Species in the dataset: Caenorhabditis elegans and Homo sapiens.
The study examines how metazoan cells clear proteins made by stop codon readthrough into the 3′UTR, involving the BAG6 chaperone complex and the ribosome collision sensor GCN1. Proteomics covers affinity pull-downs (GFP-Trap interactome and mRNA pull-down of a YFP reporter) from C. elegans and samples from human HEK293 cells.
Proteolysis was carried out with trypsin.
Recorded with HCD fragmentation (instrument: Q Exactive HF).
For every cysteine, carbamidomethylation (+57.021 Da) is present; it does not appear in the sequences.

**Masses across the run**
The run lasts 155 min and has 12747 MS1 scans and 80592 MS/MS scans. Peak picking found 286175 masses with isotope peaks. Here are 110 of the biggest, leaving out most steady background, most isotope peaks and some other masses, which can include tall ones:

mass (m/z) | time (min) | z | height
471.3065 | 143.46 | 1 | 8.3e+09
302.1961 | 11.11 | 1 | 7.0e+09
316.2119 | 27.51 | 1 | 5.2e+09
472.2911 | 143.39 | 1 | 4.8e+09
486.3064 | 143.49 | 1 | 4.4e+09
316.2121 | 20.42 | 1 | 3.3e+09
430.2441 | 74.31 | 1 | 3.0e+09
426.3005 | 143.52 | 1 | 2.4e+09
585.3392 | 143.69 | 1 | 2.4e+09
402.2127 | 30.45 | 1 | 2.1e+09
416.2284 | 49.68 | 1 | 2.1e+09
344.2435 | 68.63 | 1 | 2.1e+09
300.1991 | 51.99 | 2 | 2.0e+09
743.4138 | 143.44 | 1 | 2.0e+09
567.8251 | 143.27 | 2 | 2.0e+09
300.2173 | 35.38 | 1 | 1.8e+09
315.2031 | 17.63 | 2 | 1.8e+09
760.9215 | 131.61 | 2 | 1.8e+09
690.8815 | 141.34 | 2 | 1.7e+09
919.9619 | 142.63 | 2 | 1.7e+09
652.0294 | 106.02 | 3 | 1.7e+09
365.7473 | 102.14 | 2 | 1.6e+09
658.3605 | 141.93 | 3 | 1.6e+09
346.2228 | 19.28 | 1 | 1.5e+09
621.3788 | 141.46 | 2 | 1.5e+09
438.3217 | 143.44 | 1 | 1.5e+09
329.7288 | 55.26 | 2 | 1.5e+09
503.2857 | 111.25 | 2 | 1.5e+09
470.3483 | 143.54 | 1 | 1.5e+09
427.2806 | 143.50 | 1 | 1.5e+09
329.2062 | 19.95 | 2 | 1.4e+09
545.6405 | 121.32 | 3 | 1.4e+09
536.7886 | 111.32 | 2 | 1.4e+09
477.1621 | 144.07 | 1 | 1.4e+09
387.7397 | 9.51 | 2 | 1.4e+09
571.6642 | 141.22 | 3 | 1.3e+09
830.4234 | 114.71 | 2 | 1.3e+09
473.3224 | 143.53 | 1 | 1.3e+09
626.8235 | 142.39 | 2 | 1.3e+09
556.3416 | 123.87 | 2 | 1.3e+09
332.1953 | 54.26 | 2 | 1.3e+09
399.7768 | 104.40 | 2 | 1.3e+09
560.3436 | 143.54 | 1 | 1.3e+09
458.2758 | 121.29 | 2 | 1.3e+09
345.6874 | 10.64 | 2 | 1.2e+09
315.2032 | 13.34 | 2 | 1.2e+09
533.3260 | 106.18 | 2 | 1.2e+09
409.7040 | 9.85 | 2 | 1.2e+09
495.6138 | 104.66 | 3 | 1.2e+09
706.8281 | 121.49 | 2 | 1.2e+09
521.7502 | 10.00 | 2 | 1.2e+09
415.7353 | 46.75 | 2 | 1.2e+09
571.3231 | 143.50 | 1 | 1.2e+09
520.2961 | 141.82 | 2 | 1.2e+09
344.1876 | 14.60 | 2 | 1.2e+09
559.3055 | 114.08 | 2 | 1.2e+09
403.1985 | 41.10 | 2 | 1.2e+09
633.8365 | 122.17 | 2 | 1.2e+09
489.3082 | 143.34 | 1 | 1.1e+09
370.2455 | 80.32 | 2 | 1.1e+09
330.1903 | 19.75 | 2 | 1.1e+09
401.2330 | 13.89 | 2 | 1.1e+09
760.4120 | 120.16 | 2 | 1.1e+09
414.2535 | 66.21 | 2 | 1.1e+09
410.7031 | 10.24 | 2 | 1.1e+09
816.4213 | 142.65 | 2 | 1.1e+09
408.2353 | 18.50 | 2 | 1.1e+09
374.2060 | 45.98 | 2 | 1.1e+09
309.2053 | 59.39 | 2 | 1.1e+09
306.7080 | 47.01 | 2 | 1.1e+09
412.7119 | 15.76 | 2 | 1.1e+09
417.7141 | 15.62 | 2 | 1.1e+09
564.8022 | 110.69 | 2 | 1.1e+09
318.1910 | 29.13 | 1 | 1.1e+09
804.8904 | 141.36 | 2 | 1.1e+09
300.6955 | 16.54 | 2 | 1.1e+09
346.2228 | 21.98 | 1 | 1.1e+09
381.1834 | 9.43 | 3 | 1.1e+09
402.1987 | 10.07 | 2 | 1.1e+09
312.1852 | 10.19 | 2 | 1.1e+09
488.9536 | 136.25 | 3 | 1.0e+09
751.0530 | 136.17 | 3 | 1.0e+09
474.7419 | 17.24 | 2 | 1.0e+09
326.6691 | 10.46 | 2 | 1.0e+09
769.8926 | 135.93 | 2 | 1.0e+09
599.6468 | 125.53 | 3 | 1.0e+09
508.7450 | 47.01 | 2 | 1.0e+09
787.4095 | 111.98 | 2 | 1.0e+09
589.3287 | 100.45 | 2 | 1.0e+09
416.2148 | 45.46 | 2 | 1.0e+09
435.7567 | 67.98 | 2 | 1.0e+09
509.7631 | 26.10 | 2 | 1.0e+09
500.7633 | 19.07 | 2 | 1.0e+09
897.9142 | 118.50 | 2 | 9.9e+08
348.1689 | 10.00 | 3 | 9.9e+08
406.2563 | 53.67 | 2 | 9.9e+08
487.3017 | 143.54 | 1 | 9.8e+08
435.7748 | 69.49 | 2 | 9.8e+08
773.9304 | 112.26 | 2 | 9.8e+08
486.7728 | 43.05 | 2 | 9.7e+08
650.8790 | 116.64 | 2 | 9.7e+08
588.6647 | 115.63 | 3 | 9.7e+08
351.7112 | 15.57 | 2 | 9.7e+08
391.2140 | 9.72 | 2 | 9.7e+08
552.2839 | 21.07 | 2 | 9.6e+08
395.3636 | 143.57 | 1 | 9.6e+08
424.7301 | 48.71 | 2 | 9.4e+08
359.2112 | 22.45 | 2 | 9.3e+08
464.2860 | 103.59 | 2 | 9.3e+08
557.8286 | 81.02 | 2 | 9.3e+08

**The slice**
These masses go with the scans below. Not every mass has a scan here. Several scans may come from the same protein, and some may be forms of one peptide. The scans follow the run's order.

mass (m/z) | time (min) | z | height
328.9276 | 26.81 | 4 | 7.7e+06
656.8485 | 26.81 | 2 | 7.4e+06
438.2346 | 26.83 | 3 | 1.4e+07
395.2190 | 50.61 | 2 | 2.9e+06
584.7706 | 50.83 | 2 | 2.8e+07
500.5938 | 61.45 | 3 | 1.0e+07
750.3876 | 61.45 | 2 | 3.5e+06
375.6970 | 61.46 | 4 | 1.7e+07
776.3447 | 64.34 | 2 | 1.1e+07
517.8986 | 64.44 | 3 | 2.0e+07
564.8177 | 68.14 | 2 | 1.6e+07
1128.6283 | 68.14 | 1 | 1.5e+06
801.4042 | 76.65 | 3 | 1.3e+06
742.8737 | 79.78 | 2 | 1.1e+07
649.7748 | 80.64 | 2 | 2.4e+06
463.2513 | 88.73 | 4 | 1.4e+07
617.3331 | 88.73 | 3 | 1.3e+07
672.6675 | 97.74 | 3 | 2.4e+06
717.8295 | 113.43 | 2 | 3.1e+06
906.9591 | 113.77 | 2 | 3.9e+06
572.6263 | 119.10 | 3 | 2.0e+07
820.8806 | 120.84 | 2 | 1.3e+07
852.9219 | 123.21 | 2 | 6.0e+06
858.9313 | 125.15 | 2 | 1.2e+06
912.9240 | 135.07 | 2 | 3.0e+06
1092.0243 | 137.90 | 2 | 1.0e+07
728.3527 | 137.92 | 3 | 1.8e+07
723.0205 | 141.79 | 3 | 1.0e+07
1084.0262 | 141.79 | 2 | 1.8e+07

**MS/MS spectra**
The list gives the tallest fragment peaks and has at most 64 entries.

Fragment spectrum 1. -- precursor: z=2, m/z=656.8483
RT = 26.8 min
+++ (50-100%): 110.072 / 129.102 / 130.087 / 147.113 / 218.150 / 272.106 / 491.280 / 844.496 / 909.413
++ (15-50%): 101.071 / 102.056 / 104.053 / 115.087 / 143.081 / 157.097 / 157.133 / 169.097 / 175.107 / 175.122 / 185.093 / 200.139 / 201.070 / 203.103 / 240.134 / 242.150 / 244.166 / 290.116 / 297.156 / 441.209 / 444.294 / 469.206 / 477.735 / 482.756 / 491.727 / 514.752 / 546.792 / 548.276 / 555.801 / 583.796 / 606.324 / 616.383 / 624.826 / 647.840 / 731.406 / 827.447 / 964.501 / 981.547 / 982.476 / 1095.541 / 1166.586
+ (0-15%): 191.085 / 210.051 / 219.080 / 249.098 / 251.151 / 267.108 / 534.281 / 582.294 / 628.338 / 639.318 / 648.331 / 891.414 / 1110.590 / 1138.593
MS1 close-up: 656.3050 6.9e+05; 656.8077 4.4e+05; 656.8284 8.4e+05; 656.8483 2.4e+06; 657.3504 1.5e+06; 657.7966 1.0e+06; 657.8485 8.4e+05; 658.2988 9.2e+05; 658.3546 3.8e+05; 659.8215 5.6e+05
Assignment: TTEHLDRELAK 99%
Source protein: Methionine--tRNA ligase, cytoplasmic (mars-1, Q20970)
Peaks accounted for:
102.056  imm. E
110.072  imm. H
129.102  y1-H2O
130.087  y1-NH3
147.113  y1
175.107  a2
185.093  b2-H2O
200.139  y2-H2O
203.103  b2
218.150  y2
249.098  internal-EH-H2O
251.151  internal-HL
267.108  internal-EH
441.209  a4
469.206  b4
491.280  y8²⁺
491.727  b8²⁺
546.792  y9-H2O²⁺
548.276  b9²⁺
555.801  y9²⁺
582.294  b5
583.796  b10²⁺
606.324  y10²⁺
616.383  y5
647.840  precursor-H2O²⁺
648.331  precursor-NH3²⁺
731.406  y6
844.496  y7
981.547  y8
1095.541  b9
1110.590  y9
1138.593  a10
1166.586  b10

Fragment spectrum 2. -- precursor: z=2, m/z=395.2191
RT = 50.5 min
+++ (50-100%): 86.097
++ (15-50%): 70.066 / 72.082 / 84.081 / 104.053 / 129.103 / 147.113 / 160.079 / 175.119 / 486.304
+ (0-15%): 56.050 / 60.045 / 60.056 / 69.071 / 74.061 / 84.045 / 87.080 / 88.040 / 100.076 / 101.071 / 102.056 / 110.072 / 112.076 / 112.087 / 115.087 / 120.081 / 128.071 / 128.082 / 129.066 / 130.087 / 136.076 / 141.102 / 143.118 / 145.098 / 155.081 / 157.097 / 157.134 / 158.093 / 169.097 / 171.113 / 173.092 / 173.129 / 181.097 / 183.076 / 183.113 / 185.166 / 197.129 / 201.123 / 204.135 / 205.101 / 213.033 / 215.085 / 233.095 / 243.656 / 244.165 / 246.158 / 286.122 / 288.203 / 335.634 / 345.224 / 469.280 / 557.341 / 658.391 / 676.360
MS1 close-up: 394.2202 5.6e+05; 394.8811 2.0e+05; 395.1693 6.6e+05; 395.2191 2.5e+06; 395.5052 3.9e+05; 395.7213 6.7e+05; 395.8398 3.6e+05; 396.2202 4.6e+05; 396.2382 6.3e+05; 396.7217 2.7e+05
Assignment: MTAPTLR 95%
Source protein: Methionine--tRNA ligase, cytoplasmic (mars-1, Q20970)
Peaks accounted for:
70.066  imm. P
74.061  imm. T
86.097  imm. L/I
104.053  imm. M
112.087  imm. R-NH3
141.102  internal-AP-CO
145.098  internal-TA-CO
155.081  internal-TA-H2O
158.093  y1-NH3
169.097  internal-AP
173.092  internal-TA
175.119  y1
205.101  a2
215.085  b2-H2O
233.095  b2
243.656  y4²⁺
286.122  b3-H2O
288.203  y2
469.280  y4-NH3
486.304  y4
557.341  y5
658.391  y6

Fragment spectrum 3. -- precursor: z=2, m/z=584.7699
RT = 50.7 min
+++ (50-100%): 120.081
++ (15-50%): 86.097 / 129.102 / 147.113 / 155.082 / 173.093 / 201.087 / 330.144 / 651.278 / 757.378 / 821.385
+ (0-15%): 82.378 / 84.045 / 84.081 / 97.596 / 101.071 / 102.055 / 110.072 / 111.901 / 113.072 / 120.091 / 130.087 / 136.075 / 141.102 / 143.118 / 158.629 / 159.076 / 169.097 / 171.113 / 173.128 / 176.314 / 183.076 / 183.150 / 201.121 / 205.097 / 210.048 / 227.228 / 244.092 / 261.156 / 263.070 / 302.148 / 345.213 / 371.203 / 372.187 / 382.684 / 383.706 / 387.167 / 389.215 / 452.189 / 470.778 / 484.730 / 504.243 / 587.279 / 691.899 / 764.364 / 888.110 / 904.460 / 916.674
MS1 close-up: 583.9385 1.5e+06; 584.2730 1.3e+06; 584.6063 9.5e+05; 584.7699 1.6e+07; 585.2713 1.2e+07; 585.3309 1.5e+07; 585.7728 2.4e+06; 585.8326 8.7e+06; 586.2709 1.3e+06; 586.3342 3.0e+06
Assignment: EAFGIM(+15.99)DQNK 99%
Source protein: Myosin regulatory light chain 2 (mlc-2, P19626) (or a close relative)
Peaks accounted for:
84.045  imm. E-H2O
84.081  imm. K-NH3
86.097  imm. L/I
101.071  imm. Q
102.055  a1
120.081  imm. F
129.102  y1-H2O
130.087  y1-NH3
143.118  internal-GI-CO
147.113  y1
171.113  internal-GI
173.093  a2
183.076  b2-H2O
201.087  b2
205.097  internal-FG
244.092  internal-DQ
261.156  y2
263.070  internal-M(+15.99)D
330.144  b3-H2O
371.203  y3-H2O
372.187  y3-NH3
382.684  y6²⁺
387.167  b4-H2O
389.215  y3
484.730  y8²⁺
504.243  y4
587.279  y5-CH4SO
651.278  y5
764.364  y6
821.385  y7

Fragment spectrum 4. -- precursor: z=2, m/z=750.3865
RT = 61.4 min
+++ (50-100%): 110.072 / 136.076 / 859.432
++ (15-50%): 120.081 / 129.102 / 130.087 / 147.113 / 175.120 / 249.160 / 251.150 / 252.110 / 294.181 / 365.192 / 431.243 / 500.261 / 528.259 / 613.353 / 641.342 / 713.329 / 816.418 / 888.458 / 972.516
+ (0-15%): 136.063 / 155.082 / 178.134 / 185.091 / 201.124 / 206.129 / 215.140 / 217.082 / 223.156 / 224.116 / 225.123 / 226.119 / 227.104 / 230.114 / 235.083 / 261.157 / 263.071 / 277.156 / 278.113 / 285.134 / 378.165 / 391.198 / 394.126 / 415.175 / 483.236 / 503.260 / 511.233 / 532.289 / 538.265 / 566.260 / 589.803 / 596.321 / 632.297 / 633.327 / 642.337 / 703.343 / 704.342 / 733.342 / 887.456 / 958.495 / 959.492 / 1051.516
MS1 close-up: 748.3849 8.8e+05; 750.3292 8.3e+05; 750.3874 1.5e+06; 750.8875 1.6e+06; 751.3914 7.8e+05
Assignment: LYNHLPETTHFK 99%
Source protein: Ras GTPase-activating protein-binding protein gtbp-1 (gtbp-1, Q21351)
Peaks accounted for:
110.072  imm. H
120.081  imm. F
129.102  y1-H2O
130.087  y1-NH3
136.076  imm. Y
147.113  y1
223.156  internal-HL-CO
224.116  internal-NH-CO
227.104  internal-PE
249.160  a2
251.150  internal-HL
252.110  internal-NH
277.156  b2
278.113  internal-YN
285.134  internal-HF
294.181  y2
365.192  internal-NHL
391.198  b3
415.175  internal-YNH
431.243  y3
500.261  a4
511.233  b4-NH3
528.259  b4
532.289  y4
566.260  internal-PETTH
641.342  b5
713.329  internal-PETTHF
859.432  y7
972.516  y8
1051.516  b9-H2O

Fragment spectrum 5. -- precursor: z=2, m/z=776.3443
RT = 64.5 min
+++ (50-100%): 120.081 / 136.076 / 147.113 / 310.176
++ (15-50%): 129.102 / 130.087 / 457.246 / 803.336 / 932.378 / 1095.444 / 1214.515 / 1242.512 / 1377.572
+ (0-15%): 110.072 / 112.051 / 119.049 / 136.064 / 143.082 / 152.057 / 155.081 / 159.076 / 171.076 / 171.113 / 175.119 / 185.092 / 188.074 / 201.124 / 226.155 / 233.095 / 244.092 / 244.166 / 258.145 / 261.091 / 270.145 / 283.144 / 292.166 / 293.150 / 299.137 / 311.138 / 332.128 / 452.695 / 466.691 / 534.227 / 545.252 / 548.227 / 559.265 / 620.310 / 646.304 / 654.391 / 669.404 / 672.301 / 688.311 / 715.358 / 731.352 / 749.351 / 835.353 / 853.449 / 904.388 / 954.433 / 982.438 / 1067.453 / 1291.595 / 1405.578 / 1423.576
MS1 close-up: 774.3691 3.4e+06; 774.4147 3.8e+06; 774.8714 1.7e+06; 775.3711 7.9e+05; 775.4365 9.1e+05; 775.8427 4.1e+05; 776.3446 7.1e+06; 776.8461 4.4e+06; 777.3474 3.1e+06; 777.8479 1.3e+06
Assignment: MEAAREDEYFYK 99%
Source protein: ATPase inhibitor mai-2, mitochondrial (mai-2, O44441)
Peaks accounted for:
120.081  imm. F
129.102  y1-H2O
130.087  y1-NH3
136.076  imm. Y
143.082  internal-AA
147.113  y1
233.095  a2
261.091  b2
283.144  internal-YF-CO
292.166  y2-H2O
293.150  y2-NH3
310.176  y2
311.138  internal-YF
332.128  b3
457.246  y3
466.691  b8²⁺
548.227  b9²⁺
559.265  b5
620.310  y4
646.304  y10²⁺
688.311  b6
749.351  y5
803.336  b7
904.388  a8
932.378  b8
1067.453  a9
1095.444  b9
1214.515  a10
1242.512  b10
1291.595  y10
1377.572  a11
1405.578  b11

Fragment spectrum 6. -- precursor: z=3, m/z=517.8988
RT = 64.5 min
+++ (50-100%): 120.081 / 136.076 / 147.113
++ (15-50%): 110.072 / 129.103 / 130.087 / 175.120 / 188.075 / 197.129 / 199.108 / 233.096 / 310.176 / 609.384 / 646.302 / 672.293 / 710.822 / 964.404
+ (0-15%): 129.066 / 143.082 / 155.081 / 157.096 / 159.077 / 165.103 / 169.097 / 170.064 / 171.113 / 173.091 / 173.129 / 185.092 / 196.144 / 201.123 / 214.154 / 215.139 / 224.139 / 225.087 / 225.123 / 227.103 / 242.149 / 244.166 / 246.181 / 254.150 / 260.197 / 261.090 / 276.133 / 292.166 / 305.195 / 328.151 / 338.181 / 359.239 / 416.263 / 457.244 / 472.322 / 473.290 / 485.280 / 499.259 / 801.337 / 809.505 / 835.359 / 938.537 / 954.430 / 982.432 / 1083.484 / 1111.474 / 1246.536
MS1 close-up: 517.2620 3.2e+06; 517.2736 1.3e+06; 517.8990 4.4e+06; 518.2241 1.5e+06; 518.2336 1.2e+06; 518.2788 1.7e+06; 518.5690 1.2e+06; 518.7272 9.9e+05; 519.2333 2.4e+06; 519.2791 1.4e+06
Same neutral mass as scan 5, in a different charge state and at about the same time. Shared peaks include that scan's b2, y1, y2, y3 and y10²⁺.
Assignment: MEAAREDEYFYK 90%
Source protein: ATPase inhibitor mai-2, mitochondrial (mai-2, O44441)
Peaks accounted for:
120.081  imm. F
129.103  y1-H2O
130.087  y1-NH3
136.076  imm. Y
143.082  internal-AA
147.113  y1
233.096  a2
261.090  b2
292.166  y2-H2O
310.176  y2
457.244  y3
646.302  y10²⁺
710.822  y11²⁺

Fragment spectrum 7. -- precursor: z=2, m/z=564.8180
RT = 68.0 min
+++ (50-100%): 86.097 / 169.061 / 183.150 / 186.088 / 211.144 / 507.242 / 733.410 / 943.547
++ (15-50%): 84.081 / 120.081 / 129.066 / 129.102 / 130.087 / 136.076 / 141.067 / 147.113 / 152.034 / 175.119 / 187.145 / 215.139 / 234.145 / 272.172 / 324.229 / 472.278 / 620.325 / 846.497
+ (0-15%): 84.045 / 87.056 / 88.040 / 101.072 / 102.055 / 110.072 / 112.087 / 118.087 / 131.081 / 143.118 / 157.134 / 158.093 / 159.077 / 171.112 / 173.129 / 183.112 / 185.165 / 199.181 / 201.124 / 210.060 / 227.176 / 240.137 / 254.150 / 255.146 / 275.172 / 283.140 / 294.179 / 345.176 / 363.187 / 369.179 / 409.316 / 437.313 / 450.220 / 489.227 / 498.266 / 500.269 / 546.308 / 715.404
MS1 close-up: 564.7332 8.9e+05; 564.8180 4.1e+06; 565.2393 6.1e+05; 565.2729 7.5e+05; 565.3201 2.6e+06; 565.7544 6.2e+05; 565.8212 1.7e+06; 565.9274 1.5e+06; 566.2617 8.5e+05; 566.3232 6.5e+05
Assignment: GQPLLIGSESK 99%
Source protein: Methionine--tRNA ligase, cytoplasmic (mars-1, Q20970)
Peaks accounted for:
84.045  imm. E-H2O
84.081  imm. K-NH3
86.097  imm. L/I
101.072  imm. Q
102.055  imm. E
129.102  y1-H2O
130.087  y1-NH3
143.118  internal-IG-CO
147.113  y1
158.093  a2
169.061  b2-NH3
171.112  internal-IG
183.150  internal-PL-CO
186.088  b2
199.181  internal-LL-CO
211.144  internal-PL
227.176  internal-LL
234.145  y2
255.146  a3
283.140  b3
324.229  internal-PLL
345.176  y3-H2O
363.187  y3
437.313  internal-PLLI
450.220  y4
472.278  y9²⁺
489.227  y5-H2O
507.242  y5
620.325  y6
715.404  y7-H2O
733.410  y7
846.497  y8
943.547  y9

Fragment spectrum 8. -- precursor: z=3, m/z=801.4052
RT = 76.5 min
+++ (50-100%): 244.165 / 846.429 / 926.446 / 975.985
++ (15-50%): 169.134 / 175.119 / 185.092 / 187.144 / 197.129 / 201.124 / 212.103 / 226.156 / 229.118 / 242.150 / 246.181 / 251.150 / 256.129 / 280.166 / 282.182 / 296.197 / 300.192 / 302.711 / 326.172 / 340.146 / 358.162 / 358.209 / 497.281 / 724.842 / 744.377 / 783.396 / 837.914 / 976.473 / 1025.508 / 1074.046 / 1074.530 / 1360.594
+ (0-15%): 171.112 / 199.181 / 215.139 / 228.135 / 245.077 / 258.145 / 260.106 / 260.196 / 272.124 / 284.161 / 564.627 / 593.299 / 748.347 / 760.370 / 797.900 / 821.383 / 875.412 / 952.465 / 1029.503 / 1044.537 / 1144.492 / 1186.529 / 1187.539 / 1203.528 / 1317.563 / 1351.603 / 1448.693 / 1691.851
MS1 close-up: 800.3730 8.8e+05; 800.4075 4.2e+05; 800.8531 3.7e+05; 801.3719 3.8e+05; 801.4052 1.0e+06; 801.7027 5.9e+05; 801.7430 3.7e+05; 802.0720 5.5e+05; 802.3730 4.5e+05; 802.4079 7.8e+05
Assignment: PGTPVVCPPYTHRPDEQLNPK 90%
Source protein: Methionine--tRNA ligase, cytoplasmic (mars-1, Q20970)
Peaks accounted for:
226.156  y2-H2O
228.135  a3
244.165  y2
256.129  b3
296.197  internal-PVV
358.209  y3
797.900  y13²⁺
837.914  b15²⁺
846.429  y14²⁺
926.446  y15²⁺
975.985  y16²⁺
1025.508  y17²⁺
1074.046  y18²⁺
1691.851  y14

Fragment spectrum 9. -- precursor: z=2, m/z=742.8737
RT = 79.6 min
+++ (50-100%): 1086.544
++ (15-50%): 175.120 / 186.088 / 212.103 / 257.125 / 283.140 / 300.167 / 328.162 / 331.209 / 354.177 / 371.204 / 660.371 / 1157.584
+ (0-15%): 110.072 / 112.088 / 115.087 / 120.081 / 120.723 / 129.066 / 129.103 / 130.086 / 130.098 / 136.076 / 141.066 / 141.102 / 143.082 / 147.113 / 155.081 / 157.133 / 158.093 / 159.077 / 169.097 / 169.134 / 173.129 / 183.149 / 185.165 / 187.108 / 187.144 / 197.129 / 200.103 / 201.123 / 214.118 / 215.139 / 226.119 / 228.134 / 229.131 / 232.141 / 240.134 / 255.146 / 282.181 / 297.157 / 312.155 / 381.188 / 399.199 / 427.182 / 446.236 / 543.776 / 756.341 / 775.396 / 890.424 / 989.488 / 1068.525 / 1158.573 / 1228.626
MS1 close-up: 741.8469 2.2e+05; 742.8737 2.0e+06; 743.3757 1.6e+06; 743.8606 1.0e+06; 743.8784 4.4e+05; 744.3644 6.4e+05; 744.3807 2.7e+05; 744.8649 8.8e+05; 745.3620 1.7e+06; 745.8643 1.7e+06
Assignment: GGAAAAPVDDTIDVGR 99%
Source protein: Methionine--tRNA ligase, cytoplasmic (mars-1, Q20970)
Peaks accounted for:
112.088  imm. R-NH3
115.087  internal-AA-CO
129.066  internal-GA
141.102  internal-AP-CO
143.082  internal-AA
158.093  a3
169.097  internal-AP
169.134  internal-PV-CO
175.120  y1
186.088  b3
187.144  internal-TI-CO
197.129  internal-PV
200.103  internal-GAA
214.118  internal-AAA
215.139  internal-TI
229.131  a4
232.141  y2
240.134  internal-AAP
257.125  b4
300.167  a5
312.155  internal-PVD
328.162  b5
331.209  y3
371.204  a6
381.188  b6-H2O
399.199  b6
427.182  internal-PVDD
446.236  y4
543.776  y10²⁺
660.371  y6
775.396  y7
890.424  y8
989.488  y9
1068.525  y10-H2O
1086.544  y10
1157.584  y11
1228.626  y12

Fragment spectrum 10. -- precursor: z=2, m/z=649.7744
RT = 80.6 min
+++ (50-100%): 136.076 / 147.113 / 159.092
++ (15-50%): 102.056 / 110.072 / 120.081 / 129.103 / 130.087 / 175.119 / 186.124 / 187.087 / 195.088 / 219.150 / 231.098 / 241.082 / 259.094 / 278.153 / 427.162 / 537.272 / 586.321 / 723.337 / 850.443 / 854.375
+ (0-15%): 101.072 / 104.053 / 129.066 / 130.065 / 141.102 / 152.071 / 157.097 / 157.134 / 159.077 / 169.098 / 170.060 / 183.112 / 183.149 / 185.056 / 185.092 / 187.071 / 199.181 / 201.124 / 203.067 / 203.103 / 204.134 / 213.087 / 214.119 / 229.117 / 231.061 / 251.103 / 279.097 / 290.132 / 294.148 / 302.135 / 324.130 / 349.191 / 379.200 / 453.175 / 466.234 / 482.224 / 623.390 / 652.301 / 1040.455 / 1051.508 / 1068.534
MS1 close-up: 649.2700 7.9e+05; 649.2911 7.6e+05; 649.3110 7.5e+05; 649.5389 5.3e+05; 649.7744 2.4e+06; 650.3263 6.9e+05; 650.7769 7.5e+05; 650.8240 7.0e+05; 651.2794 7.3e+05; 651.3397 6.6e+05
Assignment: EEWMADASTMK 99%
Source protein: Uncharacterized protein Y92H12BR.3 (Y92H12BR.3, Q9BPN8)
Peaks accounted for:
102.056  a1
104.053  imm. M
129.103  y1-H2O
130.087  y1-NH3
147.113  y1
159.077  internal-AS
159.092  imm. W
187.071  internal-AD
231.098  a2
241.082  b2-H2O
259.094  b2
278.153  y2
379.200  y3
427.162  b3-H2O
466.234  y4
537.272  y5
652.301  y6
723.337  y7
854.375  y8
1040.455  y9

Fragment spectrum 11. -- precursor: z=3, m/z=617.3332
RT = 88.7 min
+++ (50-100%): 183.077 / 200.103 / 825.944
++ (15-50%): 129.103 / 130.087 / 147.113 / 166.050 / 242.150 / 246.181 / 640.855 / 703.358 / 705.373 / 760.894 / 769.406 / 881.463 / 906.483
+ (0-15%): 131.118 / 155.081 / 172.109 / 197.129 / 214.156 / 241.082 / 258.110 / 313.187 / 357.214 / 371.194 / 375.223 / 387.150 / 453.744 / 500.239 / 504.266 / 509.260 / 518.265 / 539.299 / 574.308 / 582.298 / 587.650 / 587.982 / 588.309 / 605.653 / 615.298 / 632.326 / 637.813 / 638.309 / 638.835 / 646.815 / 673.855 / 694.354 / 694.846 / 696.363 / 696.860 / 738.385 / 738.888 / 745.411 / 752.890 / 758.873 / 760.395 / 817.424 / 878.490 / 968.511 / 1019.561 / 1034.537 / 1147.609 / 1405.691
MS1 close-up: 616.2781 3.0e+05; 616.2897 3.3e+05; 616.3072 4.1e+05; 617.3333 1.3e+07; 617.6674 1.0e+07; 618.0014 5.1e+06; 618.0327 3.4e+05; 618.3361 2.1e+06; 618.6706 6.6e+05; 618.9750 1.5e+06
Assignment: AQLQELREHIQEEVK 99%
Source protein: ATPase inhibitor mai-2, mitochondrial (mai-2, O44441)
Peaks accounted for:
129.103  y1-H2O
130.087  y1-NH3
147.113  y1
172.109  a2
183.077  b2-NH3
200.103  b2
214.156  internal-QL-CO
242.150  internal-QL
246.181  y2
258.110  internal-QE
313.187  b3
357.214  y3-H2O
371.194  internal-LQE
375.223  y3
387.150  internal-QEE
500.239  internal-IQEE
504.266  y4
615.298  y5-NH3
632.326  y5
640.855  y10²⁺
696.363  y11-H2O²⁺
696.860  y11-NH3²⁺
705.373  y11²⁺
738.385  b12²⁺
738.888  b12²⁺ M+1
745.411  y6
760.395  y12-H2O²⁺
760.894  y12-NH3²⁺
769.406  y12²⁺
817.424  y13-NH3²⁺
825.944  y13²⁺
881.463  y14-NH3²⁺
968.511  b8

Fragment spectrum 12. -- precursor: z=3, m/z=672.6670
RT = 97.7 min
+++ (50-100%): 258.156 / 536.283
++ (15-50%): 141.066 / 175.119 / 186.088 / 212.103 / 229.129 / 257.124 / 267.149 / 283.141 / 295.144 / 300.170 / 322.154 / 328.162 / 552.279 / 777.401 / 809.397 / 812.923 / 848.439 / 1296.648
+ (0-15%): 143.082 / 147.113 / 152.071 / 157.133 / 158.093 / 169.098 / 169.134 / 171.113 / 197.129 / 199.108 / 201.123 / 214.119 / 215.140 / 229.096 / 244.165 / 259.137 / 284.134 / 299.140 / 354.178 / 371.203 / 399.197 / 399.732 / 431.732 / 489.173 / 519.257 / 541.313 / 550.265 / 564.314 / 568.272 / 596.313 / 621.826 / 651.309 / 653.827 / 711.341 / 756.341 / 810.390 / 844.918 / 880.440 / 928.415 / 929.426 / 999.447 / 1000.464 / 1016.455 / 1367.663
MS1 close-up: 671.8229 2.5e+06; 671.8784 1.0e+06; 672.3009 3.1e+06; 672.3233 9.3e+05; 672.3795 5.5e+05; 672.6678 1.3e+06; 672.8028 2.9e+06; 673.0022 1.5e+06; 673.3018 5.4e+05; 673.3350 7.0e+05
Against scan 9, the neutral mass is about 531.25 Da heavier. Shared peaks include scan 9's b3, b4, b5, b6 and y1. Moved by the same mass, divided by the ion's charge: scan 9's y10²⁺ to 809.397 (y14²⁺ here).
Assignment: GGAAAAPVDDTIDVGRLDM(+15.99)R 99%
Source protein: Methionine--tRNA ligase, cytoplasmic (mars-1, Q20970)
Peaks accounted for:
158.093  a3
175.119  y1
186.088  b3
214.119  internal-AAA
229.129  a4
257.124  b4
258.156  y2-CH4SO
322.154  y2
328.162  b5
371.203  a6
399.197  b6
399.732  y7-CH4SO²⁺
431.732  y7²⁺
550.265  y4
564.314  y10-CH4SO²⁺
596.313  y10²⁺
621.826  y11-CH4SO²⁺
653.827  y11²⁺
711.341  y12²⁺
777.401  y14-CH4SO²⁺
809.397  y14²⁺
812.923  y15-CH4SO²⁺
844.918  y15²⁺
848.439  y16-CH4SO²⁺
880.440  y16²⁺

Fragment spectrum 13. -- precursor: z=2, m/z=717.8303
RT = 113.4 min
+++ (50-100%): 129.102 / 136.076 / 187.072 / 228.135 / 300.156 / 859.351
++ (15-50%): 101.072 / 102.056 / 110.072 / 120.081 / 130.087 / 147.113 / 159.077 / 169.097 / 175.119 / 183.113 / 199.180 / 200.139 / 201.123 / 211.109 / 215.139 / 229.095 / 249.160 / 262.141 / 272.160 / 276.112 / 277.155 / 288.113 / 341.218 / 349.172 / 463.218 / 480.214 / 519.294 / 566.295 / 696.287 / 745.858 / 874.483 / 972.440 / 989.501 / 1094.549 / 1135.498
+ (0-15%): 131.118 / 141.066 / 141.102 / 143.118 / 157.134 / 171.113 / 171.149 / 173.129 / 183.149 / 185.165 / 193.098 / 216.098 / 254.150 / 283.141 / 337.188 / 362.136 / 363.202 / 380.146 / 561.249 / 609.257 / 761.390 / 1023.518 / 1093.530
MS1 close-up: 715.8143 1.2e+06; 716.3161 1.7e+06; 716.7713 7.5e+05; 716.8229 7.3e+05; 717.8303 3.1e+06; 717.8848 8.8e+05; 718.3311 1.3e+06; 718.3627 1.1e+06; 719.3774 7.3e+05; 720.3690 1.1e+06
Assignment: DALYIYSEMSDK 99%
Source protein: Coatomer subunit epsilon (cope-1, O62246)
Peaks accounted for:
102.056  imm. E
129.102  y1-H2O
130.087  y1-NH3
136.076  imm. Y
147.113  y1
159.077  a2
187.072  b2
249.160  internal-LY-CO
262.141  y2
272.160  a3
277.155  internal-LY
300.156  b3
349.172  y3
362.136  internal-YSE-H2O
380.146  internal-YSE
463.218  b4
480.214  y4
609.257  y5
696.287  y6
859.351  y7
972.440  y8
1135.498  y9

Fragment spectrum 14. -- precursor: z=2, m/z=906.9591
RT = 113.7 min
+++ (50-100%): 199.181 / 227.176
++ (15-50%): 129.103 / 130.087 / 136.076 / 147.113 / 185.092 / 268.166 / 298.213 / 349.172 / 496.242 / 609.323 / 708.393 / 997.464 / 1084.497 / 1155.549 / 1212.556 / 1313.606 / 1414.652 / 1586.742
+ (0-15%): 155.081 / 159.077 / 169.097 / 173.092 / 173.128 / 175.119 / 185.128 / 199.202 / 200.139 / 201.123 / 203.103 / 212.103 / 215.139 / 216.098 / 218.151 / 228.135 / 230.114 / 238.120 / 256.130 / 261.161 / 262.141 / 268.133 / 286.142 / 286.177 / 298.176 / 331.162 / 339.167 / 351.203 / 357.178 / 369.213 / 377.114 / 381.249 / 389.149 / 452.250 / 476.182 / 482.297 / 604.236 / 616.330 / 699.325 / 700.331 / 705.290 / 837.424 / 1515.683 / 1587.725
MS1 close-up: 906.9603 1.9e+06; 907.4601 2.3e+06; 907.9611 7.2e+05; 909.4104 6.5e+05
Assignment: ILATTTGASCEVLFSDK 99%
Source protein: WD_REPEATS_REGION domain-containing protein (CELE_F49D11.10, A7DT40)
Peaks accounted for:
129.103  y1-H2O
130.087  y1-NH3
147.113  y1
155.081  internal-AT-H2O
159.077  internal-TG
173.092  internal-AT
185.092  internal-TT-H2O
185.128  internal-LA
199.181  a2
203.103  internal-TT
212.103  internal-TGA-H2O
216.098  internal-GAS
227.176  b2
230.114  internal-TGA
261.161  internal-LF
262.141  y2
268.166  internal-LAT-H2O
286.177  internal-LAT
298.213  b3
331.162  y3-H2O
349.172  y3
377.114  internal-SCE
381.249  b4-H2O
389.149  internal-CEV
476.182  internal-SCEV
482.297  b5-H2O
496.242  y4
609.323  y5
699.325  y13-NH3²⁺
708.393  y6
837.424  y7
997.464  y8
1084.497  y9
1155.549  y10
1212.556  y11
1313.606  y12
1414.652  y13
1515.683  y14
1586.742  y15

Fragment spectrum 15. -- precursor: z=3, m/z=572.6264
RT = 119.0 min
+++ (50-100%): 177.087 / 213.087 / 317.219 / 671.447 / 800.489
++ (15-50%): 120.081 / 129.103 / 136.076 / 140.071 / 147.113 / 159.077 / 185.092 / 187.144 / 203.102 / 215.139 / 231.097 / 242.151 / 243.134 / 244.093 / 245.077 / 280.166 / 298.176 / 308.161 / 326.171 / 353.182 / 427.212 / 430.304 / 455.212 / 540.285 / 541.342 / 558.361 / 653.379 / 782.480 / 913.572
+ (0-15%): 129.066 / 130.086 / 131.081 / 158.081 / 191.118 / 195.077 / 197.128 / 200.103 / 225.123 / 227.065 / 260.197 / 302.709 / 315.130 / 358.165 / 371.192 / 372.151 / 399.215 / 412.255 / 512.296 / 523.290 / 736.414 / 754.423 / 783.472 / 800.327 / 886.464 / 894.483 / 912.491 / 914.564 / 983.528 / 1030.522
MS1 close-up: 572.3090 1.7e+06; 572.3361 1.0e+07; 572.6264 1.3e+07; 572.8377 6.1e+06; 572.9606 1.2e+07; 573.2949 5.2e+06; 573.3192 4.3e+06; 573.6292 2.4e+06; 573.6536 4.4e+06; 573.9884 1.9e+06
Assignment: AFAHLITTGAQDELASA 90%
Source protein: Myosin regulatory light chain 2 (mlc-2, P19626) (or a close relative)
Peaks accounted for:
120.081  imm. F
159.077  y2-H2O
177.087  y2
191.118  a2
315.130  internal-AQD
372.151  internal-GAQD
399.215  a4
427.212  b4
512.296  a5
540.285  b5
653.379  b6
736.414  b7-H2O
754.423  b7
894.483  b9-H2O
912.491  b9
983.528  b10
Another precursor seems to contribute: ETIELQIGLK [z=2] - y1 147.113, b2 231.097, y2 260.197, y3 317.219, y4 430.304, y5 558.361, y6 671.447, y7 800.489, y8 913.572

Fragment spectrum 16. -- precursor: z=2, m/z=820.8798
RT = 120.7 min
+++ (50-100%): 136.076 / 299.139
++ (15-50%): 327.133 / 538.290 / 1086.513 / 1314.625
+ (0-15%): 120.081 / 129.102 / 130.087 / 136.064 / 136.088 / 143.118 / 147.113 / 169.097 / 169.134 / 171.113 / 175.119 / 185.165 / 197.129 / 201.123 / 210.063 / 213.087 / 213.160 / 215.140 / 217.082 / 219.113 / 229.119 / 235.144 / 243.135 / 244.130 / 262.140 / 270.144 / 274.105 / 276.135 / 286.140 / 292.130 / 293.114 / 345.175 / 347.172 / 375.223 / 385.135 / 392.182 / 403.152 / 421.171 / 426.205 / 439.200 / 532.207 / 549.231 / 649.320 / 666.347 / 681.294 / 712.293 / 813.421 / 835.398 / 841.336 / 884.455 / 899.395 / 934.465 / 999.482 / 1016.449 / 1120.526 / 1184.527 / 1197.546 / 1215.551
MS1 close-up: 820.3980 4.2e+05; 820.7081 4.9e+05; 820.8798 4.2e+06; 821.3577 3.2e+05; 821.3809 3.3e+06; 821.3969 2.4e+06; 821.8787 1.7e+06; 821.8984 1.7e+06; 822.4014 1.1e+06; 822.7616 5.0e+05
Assignment: YYVESDAFQYIDK 99%
Source protein: Ras GTPase-activating protein-binding protein gtbp-1 (gtbp-1, Q21351)
Peaks accounted for:
120.081  imm. F
129.102  y1-H2O
130.087  y1-NH3
136.076  imm. Y
147.113  y1
201.123  internal-VE-CO
217.082  internal-ES
219.113  internal-AF
229.119  internal-VE
244.130  y2-H2O
262.140  y2
274.105  internal-SDA
276.135  internal-FQ
292.130  internal-QY
299.139  a2
327.133  b2
347.172  internal-AFQ
375.223  y3
392.182  internal-YVE
421.171  internal-SDAF
426.205  b3
439.200  internal-FQY
538.290  y4
649.320  y5-NH3
666.347  y5
813.421  y6
884.455  y7
999.482  y8
1086.513  y9
1197.546  y10-H2O
1215.551  y10
1314.625  y11
Another precursor seems to contribute: SSLGIDAVFAGTNDM(+15.99)K [z=2] - b4 345.175, y6 681.294, y8 899.395, y11 1184.527

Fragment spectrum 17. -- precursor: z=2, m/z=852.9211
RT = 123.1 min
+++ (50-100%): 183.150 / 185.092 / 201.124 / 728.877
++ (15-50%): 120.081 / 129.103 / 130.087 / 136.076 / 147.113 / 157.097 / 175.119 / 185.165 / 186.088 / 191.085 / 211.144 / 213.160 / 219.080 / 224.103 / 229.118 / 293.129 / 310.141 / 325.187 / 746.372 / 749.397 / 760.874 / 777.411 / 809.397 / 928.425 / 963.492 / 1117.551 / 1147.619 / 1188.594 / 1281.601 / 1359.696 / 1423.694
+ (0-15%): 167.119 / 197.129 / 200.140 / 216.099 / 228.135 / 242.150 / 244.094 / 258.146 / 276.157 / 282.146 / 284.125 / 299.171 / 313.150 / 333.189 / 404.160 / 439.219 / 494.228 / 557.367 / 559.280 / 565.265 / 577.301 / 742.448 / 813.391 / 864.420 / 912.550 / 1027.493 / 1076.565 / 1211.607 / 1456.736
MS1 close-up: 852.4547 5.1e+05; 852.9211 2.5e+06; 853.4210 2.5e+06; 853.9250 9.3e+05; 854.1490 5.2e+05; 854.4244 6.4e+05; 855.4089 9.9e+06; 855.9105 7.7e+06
Assignment: SMGQIAPDSQIDAMIK 90%
Source protein: Myosin regulatory light chain 2 (mlc-2, P19626) (or a close relative)
Peaks accounted for:
129.103  y1-H2O
130.087  y1-NH3
147.113  y1
191.085  a2
219.080  b2
404.160  b4
559.280  y10²⁺
577.301  y5
809.397  y15²⁺
1117.551  y10
1188.594  y11

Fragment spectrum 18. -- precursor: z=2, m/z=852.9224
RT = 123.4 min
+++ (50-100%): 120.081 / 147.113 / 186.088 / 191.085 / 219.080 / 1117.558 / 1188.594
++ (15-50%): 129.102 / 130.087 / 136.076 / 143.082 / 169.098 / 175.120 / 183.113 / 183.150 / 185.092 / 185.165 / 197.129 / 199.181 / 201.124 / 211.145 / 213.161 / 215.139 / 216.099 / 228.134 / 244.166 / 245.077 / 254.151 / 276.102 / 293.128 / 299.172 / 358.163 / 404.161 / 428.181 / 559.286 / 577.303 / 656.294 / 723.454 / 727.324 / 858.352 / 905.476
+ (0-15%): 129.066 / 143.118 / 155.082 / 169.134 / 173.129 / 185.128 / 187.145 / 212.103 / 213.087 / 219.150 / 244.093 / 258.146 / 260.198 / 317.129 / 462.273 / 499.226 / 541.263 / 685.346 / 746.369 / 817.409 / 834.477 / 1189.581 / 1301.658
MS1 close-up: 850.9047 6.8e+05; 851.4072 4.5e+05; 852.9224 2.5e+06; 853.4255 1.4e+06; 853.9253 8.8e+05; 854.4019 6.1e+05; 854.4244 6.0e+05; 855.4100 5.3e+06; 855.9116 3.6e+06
The same precursor as scan 17 and at about the same time. Shared peaks include that scan's b2, b4, y1, y5, y10, y10²⁺ and y11.
Assignment: SMGQIAPDSQIDAMIK 99%
Source protein: Myosin regulatory light chain 2 (mlc-2, P19626) (or a close relative)
Peaks accounted for:
129.102  y1-H2O
130.087  y1-NH3
147.113  y1
191.085  a2
219.080  b2
260.198  y2
276.102  b3
299.172  internal-GQI
317.129  internal-MGQ
404.161  b4
428.181  internal-PDSQ
462.273  y4
541.263  internal-PDSQI
559.286  y10²⁺
577.303  y5
656.294  internal-PDSQID
905.476  y8
1117.558  y10
1188.594  y11

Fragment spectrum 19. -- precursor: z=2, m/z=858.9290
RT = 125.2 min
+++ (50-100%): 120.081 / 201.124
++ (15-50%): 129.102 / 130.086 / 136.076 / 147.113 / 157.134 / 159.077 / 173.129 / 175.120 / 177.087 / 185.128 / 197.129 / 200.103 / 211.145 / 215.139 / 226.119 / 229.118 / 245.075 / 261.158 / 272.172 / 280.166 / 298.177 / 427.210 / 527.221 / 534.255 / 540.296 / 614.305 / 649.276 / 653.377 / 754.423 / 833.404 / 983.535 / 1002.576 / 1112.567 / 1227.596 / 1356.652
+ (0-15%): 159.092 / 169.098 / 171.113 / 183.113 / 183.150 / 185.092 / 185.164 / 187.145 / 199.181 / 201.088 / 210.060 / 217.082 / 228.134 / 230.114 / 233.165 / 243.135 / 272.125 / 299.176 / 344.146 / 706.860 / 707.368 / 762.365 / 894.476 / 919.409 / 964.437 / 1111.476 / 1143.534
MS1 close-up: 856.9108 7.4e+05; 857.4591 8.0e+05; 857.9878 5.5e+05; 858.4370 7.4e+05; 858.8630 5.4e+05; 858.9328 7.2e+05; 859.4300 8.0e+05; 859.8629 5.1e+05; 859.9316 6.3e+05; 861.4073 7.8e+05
Against scan 15, this peptide measures about 0.99 Da heavier. Shared peaks include scan 15's b4, b5, b6, b7, b10 and y2.
Assignment: AFAHLITTGAQ(+0.98)DELASA 99%
Source protein: Myosin regulatory light chain 2 (mlc-2, P19626) (or a close relative)
Peaks accounted for:
120.081  imm. F
159.077  y2-H2O
177.087  y2
230.114  y3-H2O
427.210  b4
540.296  b5
614.305  b12²⁺
653.377  b6
754.423  b7
762.365  b15-NH3²⁺
894.476  b9-H2O
983.535  b10
1112.567  b11
1227.596  b12
1356.652  b13

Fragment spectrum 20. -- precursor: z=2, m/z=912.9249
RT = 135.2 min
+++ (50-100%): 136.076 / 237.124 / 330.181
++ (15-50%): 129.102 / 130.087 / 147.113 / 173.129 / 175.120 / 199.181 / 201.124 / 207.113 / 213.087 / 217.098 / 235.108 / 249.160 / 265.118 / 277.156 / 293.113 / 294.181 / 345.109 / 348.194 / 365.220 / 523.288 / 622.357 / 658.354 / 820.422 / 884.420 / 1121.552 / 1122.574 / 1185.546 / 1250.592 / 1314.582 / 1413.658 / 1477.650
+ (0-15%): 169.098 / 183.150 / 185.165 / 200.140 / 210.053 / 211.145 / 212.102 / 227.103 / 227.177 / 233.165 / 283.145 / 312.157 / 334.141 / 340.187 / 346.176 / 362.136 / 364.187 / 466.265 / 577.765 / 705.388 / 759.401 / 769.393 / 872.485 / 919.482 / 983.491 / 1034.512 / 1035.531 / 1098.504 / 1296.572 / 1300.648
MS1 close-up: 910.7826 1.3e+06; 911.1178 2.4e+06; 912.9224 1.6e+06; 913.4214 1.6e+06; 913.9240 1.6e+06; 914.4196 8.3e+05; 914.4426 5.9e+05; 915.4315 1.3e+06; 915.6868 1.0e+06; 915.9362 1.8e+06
Assignment: FSLYESDVDM(+15.99)VGTAFK 99%
Source protein: Uncharacterized protein Y92H12BR.3 (Y92H12BR.3, Q9BPN8)
Peaks accounted for:
129.102  y1-H2O
130.087  y1-NH3
136.076  imm. Y
147.113  y1
173.129  internal-SL-CO
201.124  internal-SL
207.113  a2
217.098  b2-H2O
235.108  b2
265.118  internal-YE-CO
277.156  y2-NH3
293.113  internal-YE
294.181  y2
330.181  b3-H2O
346.176  internal-SLY-H2O
348.194  b3
362.136  internal-VDM(+15.99)
364.187  internal-SLY
365.220  y3
466.265  y4
523.288  y5
622.357  y6
769.393  y7
820.422  y8-CH4SO
884.420  y8
983.491  y9
1034.512  y10-CH4SO
1098.504  y10
1121.552  y11-CH4SO
1185.546  y11
1250.592  y12-CH4SO
1296.572  y12-H2O
1314.582  y12
1413.658  y13-CH4SO
1477.650  y13

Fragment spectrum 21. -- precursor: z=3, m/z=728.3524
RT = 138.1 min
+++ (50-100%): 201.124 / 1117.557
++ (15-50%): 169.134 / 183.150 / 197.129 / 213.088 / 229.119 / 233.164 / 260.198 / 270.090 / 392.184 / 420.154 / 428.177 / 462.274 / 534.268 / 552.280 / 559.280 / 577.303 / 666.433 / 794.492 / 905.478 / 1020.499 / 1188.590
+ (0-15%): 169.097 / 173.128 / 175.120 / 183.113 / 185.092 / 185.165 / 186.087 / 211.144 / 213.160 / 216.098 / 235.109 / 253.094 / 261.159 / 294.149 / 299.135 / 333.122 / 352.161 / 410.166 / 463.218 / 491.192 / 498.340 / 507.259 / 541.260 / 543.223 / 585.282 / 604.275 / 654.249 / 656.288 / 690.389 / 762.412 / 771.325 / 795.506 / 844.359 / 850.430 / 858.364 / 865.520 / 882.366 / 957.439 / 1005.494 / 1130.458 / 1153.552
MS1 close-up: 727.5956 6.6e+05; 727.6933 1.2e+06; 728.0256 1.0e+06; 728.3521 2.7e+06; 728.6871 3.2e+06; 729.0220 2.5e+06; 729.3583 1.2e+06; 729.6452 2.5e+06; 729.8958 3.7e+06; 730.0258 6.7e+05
Relative to scan 18, the neutral mass is about 478.21 Da heavier. Recurring here: that scan's y2, y4, y5, y8, y10, y10²⁺ and y11. Shifted by that mass: scan 18's b4 to 882.366 (b8 here).
Assignment: DLYASM(+15.99)GQIAPDSQIDAMIK 99%
Source protein: Myosin regulatory light chain 2 (mlc-2, P19626) (or a close relative)
Peaks accounted for:
201.124  a2
229.119  b2
260.198  y2
333.122  internal-M(+15.99)GQ
392.184  b3
420.154  internal-SM(+15.99)GQ
428.177  internal-PDSQ
462.274  y4
463.218  b4
541.260  internal-PDSQI
559.280  y10²⁺
577.303  y5
656.288  internal-PDSQID
690.389  y6
882.366  b8
905.478  y8
1020.499  y9
1117.557  y10
1188.590  y11

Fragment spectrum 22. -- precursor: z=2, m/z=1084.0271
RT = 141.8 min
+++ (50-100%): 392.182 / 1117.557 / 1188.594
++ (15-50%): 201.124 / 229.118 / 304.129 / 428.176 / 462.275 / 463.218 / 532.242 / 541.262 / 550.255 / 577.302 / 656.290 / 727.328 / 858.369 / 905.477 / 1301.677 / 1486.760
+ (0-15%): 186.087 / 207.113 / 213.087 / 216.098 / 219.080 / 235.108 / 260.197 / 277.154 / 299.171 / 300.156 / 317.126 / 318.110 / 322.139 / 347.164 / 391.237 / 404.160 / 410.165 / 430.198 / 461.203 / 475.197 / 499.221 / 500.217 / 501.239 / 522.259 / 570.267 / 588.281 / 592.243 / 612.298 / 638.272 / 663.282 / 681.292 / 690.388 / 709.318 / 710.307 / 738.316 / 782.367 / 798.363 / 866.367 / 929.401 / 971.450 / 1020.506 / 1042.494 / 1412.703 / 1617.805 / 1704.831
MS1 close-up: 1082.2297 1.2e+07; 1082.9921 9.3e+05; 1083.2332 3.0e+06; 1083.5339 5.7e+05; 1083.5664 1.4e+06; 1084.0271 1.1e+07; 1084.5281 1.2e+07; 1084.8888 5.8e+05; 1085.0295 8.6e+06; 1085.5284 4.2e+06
Compared with scan 21, this peptide measures about 16.00 Da lighter. The peaks in common include that scan's y2, y4, y5, y6, y8, y9, y10 and y11. Shifted by that mass: scan 21's b8 to 866.367.
Assignment: DLYASMGQIAPDSQIDAMIK 99%
Source protein: Myosin regulatory light chain 2 (mlc-2, P19626) (or a close relative)
Peaks accounted for:
186.087  internal-GQ
201.124  a2
207.113  internal-YA-CO
213.087  internal-PD
216.098  internal-SQ
219.080  internal-SM
229.118  b2
235.108  internal-YA
260.197  y2
277.154  internal-LY
299.171  internal-GQI
300.156  internal-IDA
304.129  internal-YAS-H2O
317.126  internal-MGQ
318.110  internal-DAM
322.139  internal-YAS
391.237  y3
392.182  b3
404.160  internal-SMGQ
428.176  internal-PDSQ
462.275  y4
463.218  b4
522.259  a5
532.242  b5-H2O
541.262  internal-PDSQI
550.255  b5
577.302  y5
656.290  internal-PDSQID
663.282  b6-H2O
681.292  b6
690.388  y6
738.316  b7
866.367  b8
905.477  y8
1020.506  y9
1117.557  y10
1188.594  y11
1301.677  y12
1412.703  y13-NH3
1486.760  y14
1617.805  y15
1704.831  y16

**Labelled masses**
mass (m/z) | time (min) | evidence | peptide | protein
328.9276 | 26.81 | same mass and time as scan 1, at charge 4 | TTEHLDRELAK | mars-1
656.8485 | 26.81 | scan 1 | TTEHLDRELAK | mars-1
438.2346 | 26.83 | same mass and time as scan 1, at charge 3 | TTEHLDRELAK | mars-1
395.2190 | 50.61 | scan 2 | MTAPTLR | mars-1
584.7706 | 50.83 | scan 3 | EAFGIM(+15.99)DQNK | mlc-2 (or a close relative)
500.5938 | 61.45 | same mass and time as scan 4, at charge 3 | LYNHLPETTHFK | gtbp-1
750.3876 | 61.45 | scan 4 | LYNHLPETTHFK | gtbp-1
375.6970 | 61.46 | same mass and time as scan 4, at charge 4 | LYNHLPETTHFK | gtbp-1
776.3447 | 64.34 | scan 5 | MEAAREDEYFYK | mai-2
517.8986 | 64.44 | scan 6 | MEAAREDEYFYK | mai-2
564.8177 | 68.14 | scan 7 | GQPLLIGSESK | mars-1
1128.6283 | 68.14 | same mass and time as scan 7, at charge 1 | GQPLLIGSESK | mars-1
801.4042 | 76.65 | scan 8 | PGTPVVCPPYTHRPDEQLNPK | mars-1
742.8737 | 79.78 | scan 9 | GGAAAAPVDDTIDVGR | mars-1
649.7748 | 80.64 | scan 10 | EEWMADASTMK | Y92H12BR.3
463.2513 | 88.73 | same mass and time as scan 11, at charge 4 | AQLQELREHIQEEVK | mai-2
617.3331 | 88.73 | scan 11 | AQLQELREHIQEEVK | mai-2
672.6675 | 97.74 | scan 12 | GGAAAAPVDDTIDVGRLDM(+15.99)R | mars-1
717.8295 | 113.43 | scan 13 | DALYIYSEMSDK | cope-1
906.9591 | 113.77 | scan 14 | ILATTTGASCEVLFSDK | WD_REPEATS_REGION domain-containing protein (A7DT40)
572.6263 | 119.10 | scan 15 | AFAHLITTGAQDELASA | mlc-2 (or a close relative)
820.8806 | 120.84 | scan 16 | YYVESDAFQYIDK | gtbp-1
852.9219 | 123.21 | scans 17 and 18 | SMGQIAPDSQIDAMIK | mlc-2 (or a close relative)
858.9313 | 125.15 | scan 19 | AFAHLITTGAQ(+0.98)DELASA | mlc-2 (or a close relative)
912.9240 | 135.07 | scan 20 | FSLYESDVDM(+15.99)VGTAFK | Y92H12BR.3
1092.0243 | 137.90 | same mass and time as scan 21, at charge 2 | DLYASM(+15.99)GQIAPDSQIDAMIK | mlc-2 (or a close relative)
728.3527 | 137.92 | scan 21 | DLYASM(+15.99)GQIAPDSQIDAMIK | mlc-2 (or a close relative)
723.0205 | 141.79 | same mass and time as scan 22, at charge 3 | DLYASMGQIAPDSQIDAMIK | mlc-2 (or a close relative)
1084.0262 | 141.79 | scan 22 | DLYASMGQIAPDSQIDAMIK | mlc-2 (or a close relative)

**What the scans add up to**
- Scans 1, 2, 7, 8, 9 and 12: 6 peptides of Methionine--tRNA ligase, cytoplasmic (mars-1, Q20970). These scans cover residues 232-242, 744-763, 852-872 and 895-912 of its 917 residues.
- Scans 3, 15, 17, 18, 19, 21 and 22: 4 peptides of Myosin regulatory light chain 2 (mlc-2, P19626). These scans cover residues 31-40, 51-70 and 154-170 of its 170 residues. Each could also come from a close relative.
- Scans 4 and 16: 2 peptides of Ras GTPase-activating protein-binding protein gtbp-1 (gtbp-1, Q21351). These scans cover residues 81-92 and 134-146 of its 473 residues.
- Scans 5, 6 and 11: 2 peptides of ATPase inhibitor mai-2, mitochondrial (mai-2, O44441). These scans cover residues 47-58 and 62-76 of its 109 residues.
- Scans 10 and 20: 2 peptides of Uncharacterized protein Y92H12BR.3 (Y92H12BR.3, Q9BPN8). These scans cover residues 376-391 and 572-582 of its 637 residues.